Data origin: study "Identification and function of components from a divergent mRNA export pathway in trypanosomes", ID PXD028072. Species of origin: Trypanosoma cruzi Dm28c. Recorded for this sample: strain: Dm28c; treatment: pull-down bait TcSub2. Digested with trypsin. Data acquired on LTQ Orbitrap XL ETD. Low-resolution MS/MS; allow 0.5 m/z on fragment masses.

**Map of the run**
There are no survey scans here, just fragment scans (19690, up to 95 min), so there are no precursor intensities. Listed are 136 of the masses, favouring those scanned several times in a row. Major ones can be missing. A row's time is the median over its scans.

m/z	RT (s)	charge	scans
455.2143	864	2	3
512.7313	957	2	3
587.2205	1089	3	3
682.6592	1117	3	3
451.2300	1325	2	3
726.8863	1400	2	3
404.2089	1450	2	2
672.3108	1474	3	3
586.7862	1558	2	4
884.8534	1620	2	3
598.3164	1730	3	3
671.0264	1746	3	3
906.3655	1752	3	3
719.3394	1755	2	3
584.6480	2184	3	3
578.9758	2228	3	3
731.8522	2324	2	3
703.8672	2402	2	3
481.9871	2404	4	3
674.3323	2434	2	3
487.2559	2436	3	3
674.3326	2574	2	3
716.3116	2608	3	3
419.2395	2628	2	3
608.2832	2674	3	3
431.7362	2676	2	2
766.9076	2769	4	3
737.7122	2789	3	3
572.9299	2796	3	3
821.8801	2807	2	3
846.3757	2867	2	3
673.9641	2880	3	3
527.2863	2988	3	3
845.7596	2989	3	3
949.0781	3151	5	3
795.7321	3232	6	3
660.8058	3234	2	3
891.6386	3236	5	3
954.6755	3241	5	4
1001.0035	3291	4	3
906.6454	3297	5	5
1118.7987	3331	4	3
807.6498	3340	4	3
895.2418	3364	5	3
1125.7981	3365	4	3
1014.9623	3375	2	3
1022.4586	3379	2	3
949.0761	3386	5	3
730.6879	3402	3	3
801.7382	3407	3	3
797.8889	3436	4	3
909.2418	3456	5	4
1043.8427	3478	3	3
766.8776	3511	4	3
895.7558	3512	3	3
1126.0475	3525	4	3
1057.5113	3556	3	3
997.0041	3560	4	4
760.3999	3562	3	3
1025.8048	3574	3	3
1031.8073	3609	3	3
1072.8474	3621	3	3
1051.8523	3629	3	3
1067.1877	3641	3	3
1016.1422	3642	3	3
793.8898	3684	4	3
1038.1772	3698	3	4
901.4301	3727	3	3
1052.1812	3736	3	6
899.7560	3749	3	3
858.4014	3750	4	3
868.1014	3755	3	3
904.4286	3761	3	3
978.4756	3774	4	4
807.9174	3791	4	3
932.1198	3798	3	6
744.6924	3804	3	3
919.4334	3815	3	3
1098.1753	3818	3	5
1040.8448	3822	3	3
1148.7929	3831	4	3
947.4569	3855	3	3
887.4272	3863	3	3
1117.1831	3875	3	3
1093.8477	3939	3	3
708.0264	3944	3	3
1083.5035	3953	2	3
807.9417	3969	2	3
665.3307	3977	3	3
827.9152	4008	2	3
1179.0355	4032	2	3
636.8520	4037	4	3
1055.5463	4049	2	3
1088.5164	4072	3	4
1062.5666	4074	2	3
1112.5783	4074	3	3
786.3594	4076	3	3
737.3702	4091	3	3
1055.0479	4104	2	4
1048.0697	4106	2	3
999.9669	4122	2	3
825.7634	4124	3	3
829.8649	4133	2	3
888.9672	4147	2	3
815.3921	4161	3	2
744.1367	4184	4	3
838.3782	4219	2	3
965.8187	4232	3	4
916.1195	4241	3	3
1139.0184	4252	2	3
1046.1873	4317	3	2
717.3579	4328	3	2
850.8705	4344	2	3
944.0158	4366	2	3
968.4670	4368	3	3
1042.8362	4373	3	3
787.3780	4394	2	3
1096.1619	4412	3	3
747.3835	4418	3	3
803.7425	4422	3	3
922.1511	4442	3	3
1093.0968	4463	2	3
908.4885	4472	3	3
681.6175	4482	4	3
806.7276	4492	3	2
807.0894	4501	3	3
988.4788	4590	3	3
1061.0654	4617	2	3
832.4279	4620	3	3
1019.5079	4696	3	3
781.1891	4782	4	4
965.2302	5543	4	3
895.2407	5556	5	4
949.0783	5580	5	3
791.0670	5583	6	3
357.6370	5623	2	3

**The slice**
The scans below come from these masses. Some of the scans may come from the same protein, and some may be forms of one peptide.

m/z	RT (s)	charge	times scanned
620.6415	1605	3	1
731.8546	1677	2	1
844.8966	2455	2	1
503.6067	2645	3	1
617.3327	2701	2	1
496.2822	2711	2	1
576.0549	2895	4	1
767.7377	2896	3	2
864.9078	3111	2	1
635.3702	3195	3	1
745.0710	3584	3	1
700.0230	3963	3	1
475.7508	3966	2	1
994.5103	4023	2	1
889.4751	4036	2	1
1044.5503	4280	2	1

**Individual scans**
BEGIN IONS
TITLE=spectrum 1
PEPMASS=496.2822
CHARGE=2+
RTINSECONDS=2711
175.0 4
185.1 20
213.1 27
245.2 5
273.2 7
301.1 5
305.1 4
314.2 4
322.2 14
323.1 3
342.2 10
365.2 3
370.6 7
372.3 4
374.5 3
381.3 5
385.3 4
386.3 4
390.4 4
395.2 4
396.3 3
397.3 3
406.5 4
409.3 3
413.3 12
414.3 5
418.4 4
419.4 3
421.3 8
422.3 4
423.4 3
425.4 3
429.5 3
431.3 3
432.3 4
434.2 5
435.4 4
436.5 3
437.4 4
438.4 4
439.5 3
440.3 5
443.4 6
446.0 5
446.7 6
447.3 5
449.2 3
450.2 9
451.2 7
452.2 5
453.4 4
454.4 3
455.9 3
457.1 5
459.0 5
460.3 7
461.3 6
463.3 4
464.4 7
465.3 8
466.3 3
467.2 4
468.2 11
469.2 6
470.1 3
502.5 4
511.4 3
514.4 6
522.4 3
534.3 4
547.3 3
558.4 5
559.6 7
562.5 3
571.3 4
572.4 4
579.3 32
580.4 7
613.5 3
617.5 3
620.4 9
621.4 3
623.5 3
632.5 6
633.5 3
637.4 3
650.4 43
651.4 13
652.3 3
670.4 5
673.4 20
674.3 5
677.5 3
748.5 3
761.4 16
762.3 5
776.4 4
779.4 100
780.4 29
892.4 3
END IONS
Interpreted peaks: {"y1": 175.0, "a2": 185.1, "b2": 213.1, "y2-17": 305.1, "a3": 314.2, "y2": 322.2, "b3": 342.2, "b4-18": 395.2, "b4": 413.3, "b4 isotope": 414.3, "y3": 421.3, "b5": 514.4, "b6": 571.3, "y5": 579.3, "y5 isotope": 580.4, "y6": 650.4, "y6 isotope": 651.4, "b7": 670.4, "y7-18": 761.4, "y7": 779.4, "y7 isotope": 780.4}
Candidate peptides:
1. VLEATGVFR (confident, 99%)
Protein: RNA helicase (TCDM_00573, V5BSE1)

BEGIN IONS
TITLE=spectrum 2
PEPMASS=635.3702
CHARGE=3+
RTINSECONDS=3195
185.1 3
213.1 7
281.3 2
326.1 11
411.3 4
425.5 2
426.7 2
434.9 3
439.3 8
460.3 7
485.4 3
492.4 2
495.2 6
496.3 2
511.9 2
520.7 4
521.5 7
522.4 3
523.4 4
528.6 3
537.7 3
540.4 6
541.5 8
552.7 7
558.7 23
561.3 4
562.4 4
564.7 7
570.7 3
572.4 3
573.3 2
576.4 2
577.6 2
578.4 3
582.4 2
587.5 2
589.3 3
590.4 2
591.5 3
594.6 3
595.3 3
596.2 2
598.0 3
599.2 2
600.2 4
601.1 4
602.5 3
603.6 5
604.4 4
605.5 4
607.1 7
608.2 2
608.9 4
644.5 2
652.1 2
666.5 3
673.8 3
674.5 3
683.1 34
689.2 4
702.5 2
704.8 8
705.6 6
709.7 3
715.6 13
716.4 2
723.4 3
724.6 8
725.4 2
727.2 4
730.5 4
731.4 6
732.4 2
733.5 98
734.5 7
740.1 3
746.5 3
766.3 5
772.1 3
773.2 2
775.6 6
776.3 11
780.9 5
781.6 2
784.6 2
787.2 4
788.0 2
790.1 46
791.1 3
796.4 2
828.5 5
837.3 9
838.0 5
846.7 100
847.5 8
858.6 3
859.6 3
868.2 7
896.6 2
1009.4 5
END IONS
Interpreted peaks: {"a2": 185.1, "b2": 213.1, "b3": 326.1, "b4": 439.3, "b5": 540.4, "y16-18^3": 558.7, "y13^2": 683.1, "y7": 731.4, "y7 isotope": 732.4, "y14^2": 733.5, "y15^2": 790.1, "y16-18^2": 837.3, "y16^2": 846.7}
Candidate peptides:
1. LVLLTTPNIAHSALPSTR (probable, 95%)
Protein: RNA helicase (TCDM_00573, V5BSE1)

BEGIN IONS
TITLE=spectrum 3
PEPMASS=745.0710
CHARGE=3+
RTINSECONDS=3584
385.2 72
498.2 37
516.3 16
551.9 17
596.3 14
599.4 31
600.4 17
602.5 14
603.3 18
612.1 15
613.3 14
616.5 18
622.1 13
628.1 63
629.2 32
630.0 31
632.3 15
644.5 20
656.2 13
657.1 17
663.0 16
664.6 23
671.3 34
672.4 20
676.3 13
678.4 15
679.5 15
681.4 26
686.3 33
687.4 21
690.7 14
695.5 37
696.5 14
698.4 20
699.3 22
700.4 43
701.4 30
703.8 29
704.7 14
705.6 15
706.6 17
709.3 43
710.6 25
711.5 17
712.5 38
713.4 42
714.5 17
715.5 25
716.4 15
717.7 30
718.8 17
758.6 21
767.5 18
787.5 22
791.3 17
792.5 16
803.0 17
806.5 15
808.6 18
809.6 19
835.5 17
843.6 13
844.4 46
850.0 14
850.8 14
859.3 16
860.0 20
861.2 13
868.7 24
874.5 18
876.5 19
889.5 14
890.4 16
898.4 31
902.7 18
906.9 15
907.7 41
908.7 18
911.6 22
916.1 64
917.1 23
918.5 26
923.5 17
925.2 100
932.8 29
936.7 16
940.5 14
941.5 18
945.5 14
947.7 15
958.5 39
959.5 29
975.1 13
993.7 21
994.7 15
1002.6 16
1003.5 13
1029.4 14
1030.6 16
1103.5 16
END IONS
Interpreted peaks: {"y3": 385.2, "y4": 498.2, "y5": 599.4, "y18^3": 628.1, "b13-18^2": 686.3, "b13^2": 695.5, "y6": 700.4, "b15^2": 767.5, "y7": 787.5, "y16^2": 835.5, "y8": 844.4, "b18-18^2": 916.1, "b8": 918.5, "b18^2": 925.2, "y18^2 or y9-17": 941.5, "y9": 958.5, "y9 isotope": 959.5, "b10": 1103.5}
Candidate peptides:
1. FGFPDKLINATANGSTTLPLR (confident, 99%)
Protein: RNA helicase (TCDM_00573, V5BSE1)

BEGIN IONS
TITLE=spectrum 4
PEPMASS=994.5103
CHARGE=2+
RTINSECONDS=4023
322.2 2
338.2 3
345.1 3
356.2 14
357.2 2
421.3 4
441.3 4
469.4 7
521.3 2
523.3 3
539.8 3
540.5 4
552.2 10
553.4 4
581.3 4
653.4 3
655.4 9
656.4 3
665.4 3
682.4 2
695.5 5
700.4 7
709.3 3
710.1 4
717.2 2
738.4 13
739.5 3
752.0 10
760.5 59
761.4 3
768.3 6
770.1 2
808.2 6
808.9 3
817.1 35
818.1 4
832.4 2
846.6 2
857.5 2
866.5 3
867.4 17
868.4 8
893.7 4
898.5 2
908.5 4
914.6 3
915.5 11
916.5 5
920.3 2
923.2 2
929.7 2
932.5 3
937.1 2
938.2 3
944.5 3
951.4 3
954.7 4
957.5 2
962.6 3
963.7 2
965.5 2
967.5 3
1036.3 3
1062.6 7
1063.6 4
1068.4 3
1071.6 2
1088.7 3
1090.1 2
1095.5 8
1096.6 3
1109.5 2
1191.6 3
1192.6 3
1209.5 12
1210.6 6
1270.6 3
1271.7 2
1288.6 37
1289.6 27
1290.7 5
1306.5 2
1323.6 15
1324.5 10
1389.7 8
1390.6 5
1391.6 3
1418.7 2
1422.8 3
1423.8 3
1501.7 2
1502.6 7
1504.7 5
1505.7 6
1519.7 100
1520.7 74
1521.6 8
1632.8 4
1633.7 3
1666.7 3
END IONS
Interpreted peaks: {"y2": 322.2, "b3-18": 338.2, "b3": 356.2, "b3 isotope": 357.2, "y3": 421.3, "a4": 441.3, "b4": 469.4, "y4": 552.2, "y4 isotope": 553.4, "b6": 665.4, "y6": 738.4, "y6 isotope": 739.5, "y13^2": 760.5, "y14^2": 817.1, "y7": 867.4, "y7 isotope": 868.4, "y9": 1095.5, "y9 isotope": 1096.6, "y10-18": 1191.6, "y10": 1209.5, "y10 isotope": 1210.6, "y11": 1323.6, "y11 isotope": 1324.5, "b13-18": 1418.7, "y12": 1422.8, "y12 isotope": 1423.8, "y13-18": 1501.7, "y13": 1519.7, "y13 isotope": 1520.7, "y14": 1632.8, "y14 isotope": 1633.7}
Candidate peptides:
1. ILEIPVNNLDEGEMVFR (confident, 99%)
Protein: RNA helicase (TCDM_00573, V5BSE1)

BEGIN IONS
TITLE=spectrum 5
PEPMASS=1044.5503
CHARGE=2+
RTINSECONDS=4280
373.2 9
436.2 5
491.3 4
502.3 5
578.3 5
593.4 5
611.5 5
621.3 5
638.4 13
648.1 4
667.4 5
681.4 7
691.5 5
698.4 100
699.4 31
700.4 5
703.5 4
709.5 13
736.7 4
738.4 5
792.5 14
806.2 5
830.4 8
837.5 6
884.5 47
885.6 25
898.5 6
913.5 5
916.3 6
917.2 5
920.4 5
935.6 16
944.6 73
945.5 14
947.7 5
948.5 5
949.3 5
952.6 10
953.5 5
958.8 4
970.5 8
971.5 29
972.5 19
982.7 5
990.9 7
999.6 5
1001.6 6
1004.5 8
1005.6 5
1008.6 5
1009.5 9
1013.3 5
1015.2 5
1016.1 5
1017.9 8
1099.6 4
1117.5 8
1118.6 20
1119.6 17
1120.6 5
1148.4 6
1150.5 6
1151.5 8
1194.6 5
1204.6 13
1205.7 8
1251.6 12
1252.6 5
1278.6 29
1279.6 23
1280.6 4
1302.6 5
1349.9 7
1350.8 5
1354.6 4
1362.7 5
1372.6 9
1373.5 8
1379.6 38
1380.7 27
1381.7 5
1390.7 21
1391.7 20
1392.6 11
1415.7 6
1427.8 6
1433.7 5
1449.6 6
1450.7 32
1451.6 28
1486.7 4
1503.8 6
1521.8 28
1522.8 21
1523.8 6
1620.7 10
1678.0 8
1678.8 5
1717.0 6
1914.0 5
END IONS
Interpreted peaks: {"y3": 373.2, "y4": 502.3, "b7": 638.4, "b8-18": 691.5, "y6": 698.4, "y6 isotope": 699.4, "b8": 709.5, "b9-18": 792.5, "y7": 884.5, "y7 isotope": 885.6, "y17-18^2": 935.6, "y17^2": 944.6, "b10": 970.5, "y8": 971.5, "y8 isotope": 972.5, "b11-18": 1099.6, "b11": 1117.5, "y9": 1118.6, "y9 isotope": 1119.6, "b12": 1204.6, "b12 isotope": 1205.7, "y10": 1278.6, "y10 isotope": 1279.6, "b13-18": 1372.6, "b13-18 isotope": 1373.5, "y11": 1379.6, "y11 isotope": 1380.7, "b13": 1390.7, "b13 isotope": 1391.7, "y12-17": 1433.7, "y12": 1450.7, "y12 isotope": 1451.6, "y13-18": 1503.8, "y13": 1521.8, "y13 isotope": 1522.8, "y14": 1620.7, "y15": 1678.0, "y15 isotope": 1678.8, "b18": 1914.0}
Candidate peptides:
1. LSPIGVAATC(cam)FSWPVEVVR (confident, 99%)
Protein: RNA helicase (TCDM_00573, V5BSE1)

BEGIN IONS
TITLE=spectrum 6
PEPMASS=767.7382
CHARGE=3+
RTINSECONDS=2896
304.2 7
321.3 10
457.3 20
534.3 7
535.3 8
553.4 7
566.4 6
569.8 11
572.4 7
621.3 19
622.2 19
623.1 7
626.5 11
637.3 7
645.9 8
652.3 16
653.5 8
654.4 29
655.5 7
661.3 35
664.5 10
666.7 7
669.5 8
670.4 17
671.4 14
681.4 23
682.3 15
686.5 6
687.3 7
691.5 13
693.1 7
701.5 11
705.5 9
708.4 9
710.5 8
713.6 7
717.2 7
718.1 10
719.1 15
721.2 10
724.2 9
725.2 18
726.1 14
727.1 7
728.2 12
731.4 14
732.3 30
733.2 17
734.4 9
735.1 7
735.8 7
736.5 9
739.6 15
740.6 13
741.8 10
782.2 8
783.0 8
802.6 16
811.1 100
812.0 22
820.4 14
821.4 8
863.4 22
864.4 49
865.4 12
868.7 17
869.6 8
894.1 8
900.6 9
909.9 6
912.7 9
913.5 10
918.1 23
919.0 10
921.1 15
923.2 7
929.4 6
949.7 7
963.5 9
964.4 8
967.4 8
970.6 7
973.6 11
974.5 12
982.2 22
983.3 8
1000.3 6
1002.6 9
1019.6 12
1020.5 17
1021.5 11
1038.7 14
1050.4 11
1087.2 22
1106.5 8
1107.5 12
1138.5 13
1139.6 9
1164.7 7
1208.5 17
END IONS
Interpreted peaks: {"b3-18": 321.3, "y4": 457.3, "b5": 566.4, "y10^2": 569.8, "y5": 572.4, "y11^2": 626.5, "y12-18^2 or y12-17^2": 661.3, "b6": 681.4, "y13^2": 705.5, "y15^2": 811.1, "y7": 820.4, "y7 isotope": 821.4, "a8": 864.4, "y16^2": 868.7, "y17^2": 918.1, "b17^2": 923.2, "b9": 963.5, "y8": 967.4, "y18^2": 982.2, "y19^2": 1038.7, "y20^2": 1087.2, "y10": 1138.5, "y10 isotope": 1139.6}
Candidate peptides:
1. KPLQVDPNASIGNFTFDRGPK (confident, 99%)
Protein: RNA helicase (TCDM_00573, V5BSE1)

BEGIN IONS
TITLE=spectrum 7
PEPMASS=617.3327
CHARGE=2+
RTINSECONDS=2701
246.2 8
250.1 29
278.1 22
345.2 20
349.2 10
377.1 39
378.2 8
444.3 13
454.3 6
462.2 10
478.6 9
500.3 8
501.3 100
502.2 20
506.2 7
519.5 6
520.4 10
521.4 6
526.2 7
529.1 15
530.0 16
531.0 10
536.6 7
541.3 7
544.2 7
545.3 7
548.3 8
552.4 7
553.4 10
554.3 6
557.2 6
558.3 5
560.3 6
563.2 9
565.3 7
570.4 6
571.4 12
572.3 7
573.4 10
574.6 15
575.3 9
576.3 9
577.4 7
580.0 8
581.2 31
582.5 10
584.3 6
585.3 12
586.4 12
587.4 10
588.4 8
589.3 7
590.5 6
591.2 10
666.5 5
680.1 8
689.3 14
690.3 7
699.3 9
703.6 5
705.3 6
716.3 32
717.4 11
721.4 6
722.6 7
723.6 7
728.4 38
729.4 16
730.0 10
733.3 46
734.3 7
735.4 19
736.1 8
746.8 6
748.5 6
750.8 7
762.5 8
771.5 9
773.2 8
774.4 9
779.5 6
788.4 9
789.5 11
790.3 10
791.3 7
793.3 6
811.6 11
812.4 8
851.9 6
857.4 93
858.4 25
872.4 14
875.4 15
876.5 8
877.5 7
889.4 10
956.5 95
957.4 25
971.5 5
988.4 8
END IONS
Interpreted peaks: {"y2": 246.2, "a2": 250.1, "b2": 278.1, "y3": 345.2, "a3": 349.2, "b3": 377.1, "b3 isotope": 378.2, "y4": 444.3, "y5": 501.3, "y5 isotope": 502.2, "b4": 506.2, "y10^2": 560.3, "a6": 705.3, "b6-17": 716.3, "b6-17 isotope": 717.4, "y7": 728.4, "y7 isotope": 729.4, "b6": 733.3, "b6 isotope": 734.3, "y8": 857.4, "y8 isotope": 858.4, "b8-17": 872.4, "b8": 889.4, "y9": 956.5, "y9 isotope": 957.4, "b9-17": 971.5, "b9": 988.4}
Candidate peptides:
1. NYVENIGVVAR (confident, 99%)
Protein: RNA helicase (TCDM_00573, V5BSE1)

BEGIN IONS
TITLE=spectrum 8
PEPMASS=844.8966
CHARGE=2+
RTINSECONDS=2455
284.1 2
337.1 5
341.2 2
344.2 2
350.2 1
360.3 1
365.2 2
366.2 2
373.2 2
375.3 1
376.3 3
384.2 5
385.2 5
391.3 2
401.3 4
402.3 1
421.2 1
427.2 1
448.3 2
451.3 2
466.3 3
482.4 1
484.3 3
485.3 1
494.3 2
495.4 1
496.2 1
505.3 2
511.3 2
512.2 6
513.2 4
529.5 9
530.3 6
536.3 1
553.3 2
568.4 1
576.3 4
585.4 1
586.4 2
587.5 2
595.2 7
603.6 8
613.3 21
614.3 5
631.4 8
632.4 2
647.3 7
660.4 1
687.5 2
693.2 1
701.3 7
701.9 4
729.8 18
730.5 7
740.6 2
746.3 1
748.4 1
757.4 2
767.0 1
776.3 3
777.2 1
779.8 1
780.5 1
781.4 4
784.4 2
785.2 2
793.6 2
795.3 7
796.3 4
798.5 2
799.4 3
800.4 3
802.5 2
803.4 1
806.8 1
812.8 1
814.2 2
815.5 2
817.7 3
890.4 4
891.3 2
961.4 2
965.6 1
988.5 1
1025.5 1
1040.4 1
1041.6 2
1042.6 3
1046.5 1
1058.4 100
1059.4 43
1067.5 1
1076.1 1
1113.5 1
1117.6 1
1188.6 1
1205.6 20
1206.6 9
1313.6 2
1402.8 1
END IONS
Interpreted peaks: {"y3": 376.3, "b4": 385.2, "b5-18": 466.3, "b5": 484.3, "y5": 576.3, "y11^2": 603.6, "b6-18": 613.3, "b6": 631.4, "b6 isotope": 632.4, "y6": 647.3, "y14^2": 729.8, "y7": 776.3, "y7 isotope": 777.2, "b8-18": 781.4, "b8": 799.4, "y8": 890.4, "y8 isotope": 891.3, "y10-17": 1041.6, "b10": 1042.6, "y10": 1058.4, "y10 isotope": 1059.4, "y11": 1205.6, "y11 isotope": 1206.6}
Candidate peptides:
1. TEGPVFPANEAAESNR (confident, 99%)
Protein: RNA helicase (TCDM_00573, V5BSE1)

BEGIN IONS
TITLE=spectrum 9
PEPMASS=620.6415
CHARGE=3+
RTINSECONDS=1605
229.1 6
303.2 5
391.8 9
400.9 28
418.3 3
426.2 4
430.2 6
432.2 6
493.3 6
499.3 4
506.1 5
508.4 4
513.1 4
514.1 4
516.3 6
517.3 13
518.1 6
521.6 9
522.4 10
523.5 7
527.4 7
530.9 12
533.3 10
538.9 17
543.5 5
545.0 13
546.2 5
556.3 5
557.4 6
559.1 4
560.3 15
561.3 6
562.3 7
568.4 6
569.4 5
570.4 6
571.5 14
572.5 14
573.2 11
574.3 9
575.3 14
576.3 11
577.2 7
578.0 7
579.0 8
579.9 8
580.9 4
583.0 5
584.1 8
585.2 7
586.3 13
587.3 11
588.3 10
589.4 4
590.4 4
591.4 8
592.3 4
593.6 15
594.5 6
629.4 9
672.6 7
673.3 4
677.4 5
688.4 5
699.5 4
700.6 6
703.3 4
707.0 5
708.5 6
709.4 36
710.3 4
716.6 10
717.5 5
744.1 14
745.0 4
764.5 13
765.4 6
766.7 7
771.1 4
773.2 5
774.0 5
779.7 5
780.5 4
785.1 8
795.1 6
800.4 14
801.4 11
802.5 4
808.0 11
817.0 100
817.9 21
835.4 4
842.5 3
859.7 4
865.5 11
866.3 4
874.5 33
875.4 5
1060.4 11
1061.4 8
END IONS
Interpreted peaks: {"b4": 303.2, "y8^2": 400.9, "y4": 430.2, "b7": 516.3, "y5": 517.3, "y5 isotope": 518.1, "b12^2": 530.9, "y6-18": 586.3, "y7": 703.3, "y15^2": 744.1, "y8": 800.4, "b12": 1060.4, "b12 isotope": 1061.4}
Candidate peptides:
1. GGTSAAADKTAEPVSSGTPR (probable, 85%)
Protein: RNA helicase (TCDM_00573, V5BSE1)

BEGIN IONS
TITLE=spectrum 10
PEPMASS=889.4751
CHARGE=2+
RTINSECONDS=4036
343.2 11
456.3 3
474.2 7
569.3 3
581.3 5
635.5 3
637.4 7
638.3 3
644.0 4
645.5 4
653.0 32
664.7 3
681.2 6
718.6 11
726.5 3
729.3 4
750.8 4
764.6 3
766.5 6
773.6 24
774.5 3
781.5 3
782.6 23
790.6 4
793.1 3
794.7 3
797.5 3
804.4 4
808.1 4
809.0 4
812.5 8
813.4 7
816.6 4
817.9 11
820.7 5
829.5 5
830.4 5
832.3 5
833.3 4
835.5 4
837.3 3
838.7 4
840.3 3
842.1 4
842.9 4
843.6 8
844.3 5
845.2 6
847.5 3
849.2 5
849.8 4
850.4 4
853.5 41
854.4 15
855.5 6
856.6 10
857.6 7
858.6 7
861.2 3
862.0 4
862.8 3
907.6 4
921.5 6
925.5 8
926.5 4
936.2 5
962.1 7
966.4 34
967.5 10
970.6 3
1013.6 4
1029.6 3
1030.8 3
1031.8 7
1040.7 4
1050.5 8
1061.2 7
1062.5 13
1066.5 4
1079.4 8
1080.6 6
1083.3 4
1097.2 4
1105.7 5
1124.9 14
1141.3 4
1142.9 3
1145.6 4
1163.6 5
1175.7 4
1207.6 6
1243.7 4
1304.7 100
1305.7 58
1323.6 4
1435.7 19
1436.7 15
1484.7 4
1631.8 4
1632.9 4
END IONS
Interpreted peaks: {"b3": 343.2, "b4": 474.2, "y5": 637.4, "y5 isotope": 638.3, "y11^2": 653.0, "b6-18": 681.2, "y12^2": 718.6, "y6": 766.5, "y13-18^2": 773.6, "y13^2": 782.6, "y7": 853.5, "y7 isotope": 854.4, "b8-18": 907.6, "b8": 925.5, "b8 isotope": 926.5, "y8": 966.4, "y8 isotope": 967.5, "y9-17": 1062.5, "y9": 1079.4, "y9 isotope": 1080.6, "y10": 1207.6, "y11": 1304.7, "y11 isotope": 1305.7, "y12": 1435.7, "y12 isotope": 1436.7, "b13": 1484.7, "b14": 1631.8, "b14 isotope": 1632.9}
Candidate peptides:
1. TLQMPQIISETEIFK (confident, 99%)
Protein: RNA helicase (TCDM_00573, V5BSE1)

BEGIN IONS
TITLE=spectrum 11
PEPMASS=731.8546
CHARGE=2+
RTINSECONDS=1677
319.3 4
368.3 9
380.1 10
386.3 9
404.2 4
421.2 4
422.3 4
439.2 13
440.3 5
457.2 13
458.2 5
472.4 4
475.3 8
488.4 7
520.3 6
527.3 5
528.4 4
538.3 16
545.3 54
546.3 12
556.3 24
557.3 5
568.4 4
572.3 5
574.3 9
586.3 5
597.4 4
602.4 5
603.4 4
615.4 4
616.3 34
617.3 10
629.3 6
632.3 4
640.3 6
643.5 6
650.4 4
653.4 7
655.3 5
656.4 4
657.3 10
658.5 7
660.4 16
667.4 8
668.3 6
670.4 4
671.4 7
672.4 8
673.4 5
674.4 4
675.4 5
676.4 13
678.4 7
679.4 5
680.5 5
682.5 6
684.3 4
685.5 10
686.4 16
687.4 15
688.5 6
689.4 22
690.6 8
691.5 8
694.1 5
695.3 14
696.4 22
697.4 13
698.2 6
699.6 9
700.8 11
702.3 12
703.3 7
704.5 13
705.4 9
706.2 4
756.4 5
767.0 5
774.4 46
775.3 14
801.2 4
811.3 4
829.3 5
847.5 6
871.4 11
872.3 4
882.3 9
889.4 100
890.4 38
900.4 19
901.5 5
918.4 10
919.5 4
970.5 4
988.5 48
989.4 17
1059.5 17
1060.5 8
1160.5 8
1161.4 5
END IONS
Interpreted peaks: {"y3": 319.3, "b5": 404.2, "b6-18": 457.2, "b6-18 isotope": 458.2, "b6": 475.3, "y5-18": 527.3, "y5": 545.3, "b7-18": 556.3, "b7": 574.3, "y6": 616.3, "y6 isotope": 617.3, "b8-18": 671.4, "b8": 689.4, "b8 isotope": 690.6, "y15^2": 696.4, "y8-18": 756.4, "y8": 774.4, "y8 isotope": 775.3, "b10-18": 829.3, "b10": 847.5, "y9-18": 871.4, "y9-18 isotope": 872.3, "y9": 889.4, "y9 isotope": 890.4, "b11-18": 900.4, "b11-18 isotope": 901.5, "b11": 918.4, "b11 isotope": 919.5, "y10-18": 970.5, "y10": 988.5, "y10 isotope": 989.4, "y11": 1059.5, "y11 isotope": 1060.5, "y12": 1160.5, "y12 isotope": 1161.4}
Candidate peptides:
1. ASGSTAVDGTAPEATK (confident, 99%)
Protein: RNA helicase (TCDM_00573, V5BSE1)

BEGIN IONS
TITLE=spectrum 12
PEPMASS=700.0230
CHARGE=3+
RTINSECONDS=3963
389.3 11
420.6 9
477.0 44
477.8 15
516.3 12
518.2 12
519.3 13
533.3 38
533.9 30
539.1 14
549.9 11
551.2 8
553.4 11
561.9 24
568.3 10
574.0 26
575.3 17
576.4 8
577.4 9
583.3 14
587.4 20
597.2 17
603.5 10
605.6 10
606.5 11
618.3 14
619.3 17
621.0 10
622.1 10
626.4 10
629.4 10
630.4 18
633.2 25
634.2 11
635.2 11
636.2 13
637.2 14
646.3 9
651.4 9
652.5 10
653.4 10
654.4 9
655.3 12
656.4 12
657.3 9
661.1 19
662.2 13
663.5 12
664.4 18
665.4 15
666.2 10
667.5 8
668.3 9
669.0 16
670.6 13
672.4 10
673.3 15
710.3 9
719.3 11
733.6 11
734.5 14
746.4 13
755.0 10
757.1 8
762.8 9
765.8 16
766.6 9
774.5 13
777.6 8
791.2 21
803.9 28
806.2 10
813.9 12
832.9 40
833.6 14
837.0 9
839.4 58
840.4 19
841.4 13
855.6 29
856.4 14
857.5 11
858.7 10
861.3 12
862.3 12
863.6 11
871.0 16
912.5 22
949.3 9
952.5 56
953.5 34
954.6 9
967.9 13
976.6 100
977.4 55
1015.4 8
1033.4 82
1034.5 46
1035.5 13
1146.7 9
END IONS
Interpreted peaks: {"y3": 389.3, "b8^2": 477.0, "y4": 518.2, "b9^2": 533.3, "b10^2": 561.9, "y10^2": 574.0, "b5": 597.2, "b11^2": 619.3, "y11^2": 630.4, "y5": 633.2, "y5 isotope": 634.2, "b6": 710.3, "b13^2": 733.6, "y6": 746.4, "b7": 839.4, "b7 isotope": 840.4, "b15^2": 855.6, "y7": 861.3, "b8": 952.5, "b8 isotope": 953.5, "b17^2 or y8": 976.6, "y9": 1033.4, "y9 isotope": 1034.5}
Candidate peptides:
1. RLDPDLEILGDDLDELEK (confident, 99%)
Protein: RNA helicase (TCDM_00573, V5BSE1)

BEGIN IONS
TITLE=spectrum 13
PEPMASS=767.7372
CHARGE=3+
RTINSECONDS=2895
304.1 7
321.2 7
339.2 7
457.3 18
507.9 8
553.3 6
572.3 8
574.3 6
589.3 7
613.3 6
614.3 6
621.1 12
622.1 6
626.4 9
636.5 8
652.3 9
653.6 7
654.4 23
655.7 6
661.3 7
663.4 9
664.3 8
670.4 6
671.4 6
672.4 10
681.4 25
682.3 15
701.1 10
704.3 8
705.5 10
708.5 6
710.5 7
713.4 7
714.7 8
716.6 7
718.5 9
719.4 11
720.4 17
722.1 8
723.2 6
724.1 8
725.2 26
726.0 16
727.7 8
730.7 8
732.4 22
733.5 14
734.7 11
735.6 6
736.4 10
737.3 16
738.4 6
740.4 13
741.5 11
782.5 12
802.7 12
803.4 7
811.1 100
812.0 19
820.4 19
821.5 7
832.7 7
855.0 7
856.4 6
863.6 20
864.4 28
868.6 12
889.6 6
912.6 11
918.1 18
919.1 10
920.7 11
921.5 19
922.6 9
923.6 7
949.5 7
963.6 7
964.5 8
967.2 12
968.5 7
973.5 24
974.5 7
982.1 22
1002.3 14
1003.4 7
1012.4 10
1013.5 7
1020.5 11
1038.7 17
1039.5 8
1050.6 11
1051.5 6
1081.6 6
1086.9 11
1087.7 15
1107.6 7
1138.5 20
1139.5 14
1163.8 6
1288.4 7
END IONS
The same precursor as scan 6 and at about the same time. The peaks in common include that scan's y11^2, y13^2, y15^2, y16^2, y17^2, y18^2, y19^2 and y20^2.
Interpreted peaks: {"b3": 339.2, "y4": 457.3, "y5": 572.3, "y11^2": 626.4, "b6-18": 663.4, "b6": 681.4, "y13^2": 705.5, "y6": 719.4, "y20^3": 725.2, "b14-18^2": 732.4, "y15^2": 811.1, "y7": 820.4, "y7 isotope": 821.5, "y16^2": 868.6, "y17^2": 918.1, "y8-18": 949.5, "b9": 963.6, "y18^2": 982.1, "b19-18^2": 1020.5, "y19^2": 1038.7, "b10": 1050.6, "b10 isotope": 1051.5, "y9": 1081.6, "y20^2": 1086.9, "y10": 1138.5, "y10 isotope": 1139.5, "b11": 1163.8}
Candidate peptides:
1. KPLQVDPNASIGNFTFDRGPK (confident, 99%)
Protein: RNA helicase (TCDM_00573, V5BSE1)

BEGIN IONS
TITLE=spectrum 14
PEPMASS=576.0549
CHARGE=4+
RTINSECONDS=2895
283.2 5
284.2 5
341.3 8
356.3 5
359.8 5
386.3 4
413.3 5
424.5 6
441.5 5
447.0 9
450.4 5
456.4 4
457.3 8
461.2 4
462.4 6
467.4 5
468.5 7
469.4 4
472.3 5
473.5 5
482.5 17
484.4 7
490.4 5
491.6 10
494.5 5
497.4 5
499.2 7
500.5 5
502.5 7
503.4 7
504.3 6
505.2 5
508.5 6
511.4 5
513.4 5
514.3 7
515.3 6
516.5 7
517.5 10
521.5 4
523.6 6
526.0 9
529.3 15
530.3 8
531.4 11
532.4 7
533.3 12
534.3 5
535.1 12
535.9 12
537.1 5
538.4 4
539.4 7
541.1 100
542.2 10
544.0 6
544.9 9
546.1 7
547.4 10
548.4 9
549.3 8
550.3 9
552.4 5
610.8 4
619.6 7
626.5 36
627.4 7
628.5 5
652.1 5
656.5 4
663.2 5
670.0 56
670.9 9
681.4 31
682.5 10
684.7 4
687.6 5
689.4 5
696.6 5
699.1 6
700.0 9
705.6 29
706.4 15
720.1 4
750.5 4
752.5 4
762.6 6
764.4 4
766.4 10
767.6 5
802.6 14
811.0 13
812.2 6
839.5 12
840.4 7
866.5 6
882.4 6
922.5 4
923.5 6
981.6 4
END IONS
The same neutral mass as scan 13, at another charge and at about the same time. Shared peaks include scan 13's b6, y4, y11^2, y13^2 and y15^2.
Interpreted peaks: {"b8^2 or y12^3": 447.0, "y4": 457.3, "b4": 467.4, "b9^2": 482.5, "b10^2": 526.0, "y15^3": 541.1, "y11^2": 626.5, "y12^2": 670.0, "b6": 681.4, "b6 isotope": 682.5, "y13^2": 705.6, "y15^2": 811.0}
Candidate peptides:
1. KPLQVDPNASIGNFTFDRGPK (confident, 99%)
Protein: RNA helicase (TCDM_00573, V5BSE1)

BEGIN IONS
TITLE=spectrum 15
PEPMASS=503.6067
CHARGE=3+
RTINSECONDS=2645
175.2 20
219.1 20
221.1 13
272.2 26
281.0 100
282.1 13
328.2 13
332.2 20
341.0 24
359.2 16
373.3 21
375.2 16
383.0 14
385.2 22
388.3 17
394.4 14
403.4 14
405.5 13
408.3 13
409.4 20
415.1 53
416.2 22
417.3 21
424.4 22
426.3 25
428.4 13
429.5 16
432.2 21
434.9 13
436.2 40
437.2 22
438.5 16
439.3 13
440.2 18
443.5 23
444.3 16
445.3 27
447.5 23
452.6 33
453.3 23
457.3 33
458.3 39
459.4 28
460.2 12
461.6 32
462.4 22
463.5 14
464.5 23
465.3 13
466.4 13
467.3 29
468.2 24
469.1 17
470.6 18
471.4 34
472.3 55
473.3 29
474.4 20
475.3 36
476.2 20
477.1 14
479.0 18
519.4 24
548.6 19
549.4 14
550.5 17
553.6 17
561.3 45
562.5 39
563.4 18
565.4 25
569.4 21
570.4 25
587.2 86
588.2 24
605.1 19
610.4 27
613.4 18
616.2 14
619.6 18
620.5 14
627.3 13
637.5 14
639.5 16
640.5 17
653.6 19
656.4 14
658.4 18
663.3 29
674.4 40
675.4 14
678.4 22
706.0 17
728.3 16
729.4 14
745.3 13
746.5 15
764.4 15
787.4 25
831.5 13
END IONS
Interpreted peaks: {"y1": 175.2, "y2": 272.2, "y7^2": 373.3, "y3": 385.2, "b8^2": 426.3, "b9^2": 461.6, "y4": 472.3, "b10^2": 519.4, "y5": 587.2, "y5 isotope": 588.2, "b12^2": 619.6, "y6": 658.4, "b6": 663.3, "y7": 745.3, "b7": 764.4}
Candidate peptides:
1. LGHLEITSADSIPR (confident, 99%)
Protein: RNA helicase (TCDM_00573, V5BSE1)

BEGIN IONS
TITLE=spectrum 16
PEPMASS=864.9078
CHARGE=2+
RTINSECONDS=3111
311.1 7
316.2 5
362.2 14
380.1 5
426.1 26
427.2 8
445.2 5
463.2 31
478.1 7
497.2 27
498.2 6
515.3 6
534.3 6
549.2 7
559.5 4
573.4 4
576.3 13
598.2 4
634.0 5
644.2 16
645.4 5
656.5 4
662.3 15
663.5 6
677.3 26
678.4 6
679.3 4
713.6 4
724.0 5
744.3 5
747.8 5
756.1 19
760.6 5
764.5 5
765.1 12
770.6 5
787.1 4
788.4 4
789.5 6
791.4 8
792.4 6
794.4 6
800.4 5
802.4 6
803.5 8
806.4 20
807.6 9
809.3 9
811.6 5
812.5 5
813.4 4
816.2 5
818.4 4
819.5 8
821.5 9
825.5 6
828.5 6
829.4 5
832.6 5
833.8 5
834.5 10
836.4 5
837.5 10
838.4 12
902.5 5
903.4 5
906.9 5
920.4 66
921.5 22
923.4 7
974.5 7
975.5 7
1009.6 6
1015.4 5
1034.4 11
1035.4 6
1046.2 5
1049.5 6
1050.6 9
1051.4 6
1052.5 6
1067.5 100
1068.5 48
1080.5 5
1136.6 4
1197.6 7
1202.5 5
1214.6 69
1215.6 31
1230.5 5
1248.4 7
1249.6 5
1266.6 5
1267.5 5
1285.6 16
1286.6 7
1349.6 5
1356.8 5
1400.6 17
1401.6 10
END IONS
Interpreted peaks: {"b3-18": 311.1, "y3": 362.2, "b4-18": 426.1, "y4-18": 445.2, "y4": 463.2, "b5-18": 497.2, "b5": 515.3, "y5": 576.3, "b6-18": 644.2, "b6-18 isotope": 645.4, "b6": 662.3, "y6": 677.3, "y6 isotope": 678.4, "y13-18^2": 756.1, "y13^2": 765.1, "y7-18": 788.4, "b7-18 or y14-18^2": 791.4, "y7": 806.4, "y7 isotope": 807.6, "b7": 809.3, "y8-18": 902.5, "y8": 920.4, "y8 isotope": 921.5, "b8": 923.4, "b9-18": 1034.4, "y9-18": 1049.5, "y9-17": 1050.6, "y9-17 isotope": 1051.4, "y9": 1067.5, "y9 isotope": 1068.5, "y10-17": 1197.6, "y10": 1214.6, "y10 isotope": 1215.6, "b11": 1266.6, "y11-18": 1267.5, "y11": 1285.6, "y11 isotope": 1286.6, "b12-18": 1349.6, "y12": 1400.6, "y12 isotope": 1401.6}
Candidate peptides:
1. EAQDAFFNETLTSQK (confident, 99%)
Protein: RNA helicase (TCDM_00573, V5BSE1)

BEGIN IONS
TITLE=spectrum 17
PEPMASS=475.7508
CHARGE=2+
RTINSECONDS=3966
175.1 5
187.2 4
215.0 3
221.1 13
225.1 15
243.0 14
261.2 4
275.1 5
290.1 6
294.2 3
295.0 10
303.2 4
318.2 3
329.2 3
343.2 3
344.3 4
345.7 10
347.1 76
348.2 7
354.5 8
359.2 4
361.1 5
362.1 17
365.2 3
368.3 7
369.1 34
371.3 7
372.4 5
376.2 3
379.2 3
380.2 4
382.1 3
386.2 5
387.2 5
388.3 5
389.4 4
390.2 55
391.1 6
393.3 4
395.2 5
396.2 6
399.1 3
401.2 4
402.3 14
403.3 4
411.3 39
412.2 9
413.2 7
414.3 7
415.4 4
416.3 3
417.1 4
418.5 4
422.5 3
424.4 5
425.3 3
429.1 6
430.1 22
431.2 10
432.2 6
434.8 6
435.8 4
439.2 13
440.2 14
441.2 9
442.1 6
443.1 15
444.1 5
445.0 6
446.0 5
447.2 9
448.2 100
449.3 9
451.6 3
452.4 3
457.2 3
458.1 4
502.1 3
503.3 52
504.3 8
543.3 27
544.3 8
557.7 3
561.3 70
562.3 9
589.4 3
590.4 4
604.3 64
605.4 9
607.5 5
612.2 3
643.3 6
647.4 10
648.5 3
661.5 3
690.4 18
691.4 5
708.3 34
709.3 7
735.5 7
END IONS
Interpreted peaks: {"y1": 175.1, "b2-18": 225.1, "b2": 243.0, "y2": 290.1, "y3": 347.1, "a3": 362.1, "b3": 390.2, "b3 isotope": 391.1, "y7^2": 411.3, "y4-18": 430.1, "y4": 448.2, "y4 isotope": 449.3, "b4": 503.3, "b4 isotope": 504.3, "y5-18": 543.3, "y5": 561.3, "y5 isotope": 562.3, "b5": 604.3, "b5 isotope": 605.4, "b6-18": 643.3, "y6": 708.3, "y6 isotope": 709.3}
Candidate peptides:
1. (ac)-SLFLTGDR (confident, 99%)
Protein: RNA helicase (TCDM_00573, V5BSE1)

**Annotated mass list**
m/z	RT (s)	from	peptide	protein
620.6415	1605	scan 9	GGTSAAADKTAEPVSSGTPR	RNA helicase (V5BSE1)
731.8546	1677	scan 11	ASGSTAVDGTAPEATK	RNA helicase (V5BSE1)
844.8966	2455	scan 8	TEGPVFPANEAAESNR	RNA helicase (V5BSE1)
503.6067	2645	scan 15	LGHLEITSADSIPR	RNA helicase (V5BSE1)
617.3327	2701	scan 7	NYVENIGVVAR	RNA helicase (V5BSE1)
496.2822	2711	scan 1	VLEATGVFR	RNA helicase (V5BSE1)
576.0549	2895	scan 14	KPLQVDPNASIGNFTFDRGPK	RNA helicase (V5BSE1)
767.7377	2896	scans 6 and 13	KPLQVDPNASIGNFTFDRGPK	RNA helicase (V5BSE1)
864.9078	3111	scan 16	EAQDAFFNETLTSQK	RNA helicase (V5BSE1)
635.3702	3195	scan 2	LVLLTTPNIAHSALPSTR	RNA helicase (V5BSE1)
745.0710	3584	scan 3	FGFPDKLINATANGSTTLPLR	RNA helicase (V5BSE1)
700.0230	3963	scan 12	RLDPDLEILGDDLDELEK	RNA helicase (V5BSE1)
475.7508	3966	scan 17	(ac)-SLFLTGDR	RNA helicase (V5BSE1)
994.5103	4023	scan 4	ILEIPVNNLDEGEMVFR	RNA helicase (V5BSE1)
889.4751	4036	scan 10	TLQMPQIISETEIFK	RNA helicase (V5BSE1)
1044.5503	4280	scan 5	LSPIGVAATC(cam)FSWPVEVVR	RNA helicase (V5BSE1)

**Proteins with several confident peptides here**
- Scans 1, 2, 3, 4, 5, 6, 7, 8, 9, 10, 11, 12, 13, 14, 15, 16 and 17: 15 peptides of RNA helicase (TCDM_00573, V5BSE1). These scans cover residues 2-9, 169-183, 382-392, 516-533, 703-735, 809-823, 838-846, 891-907, 929-949, 1278-1295, 1378-1393, 1435-1471 and 1490-1509 of its 1813 residues.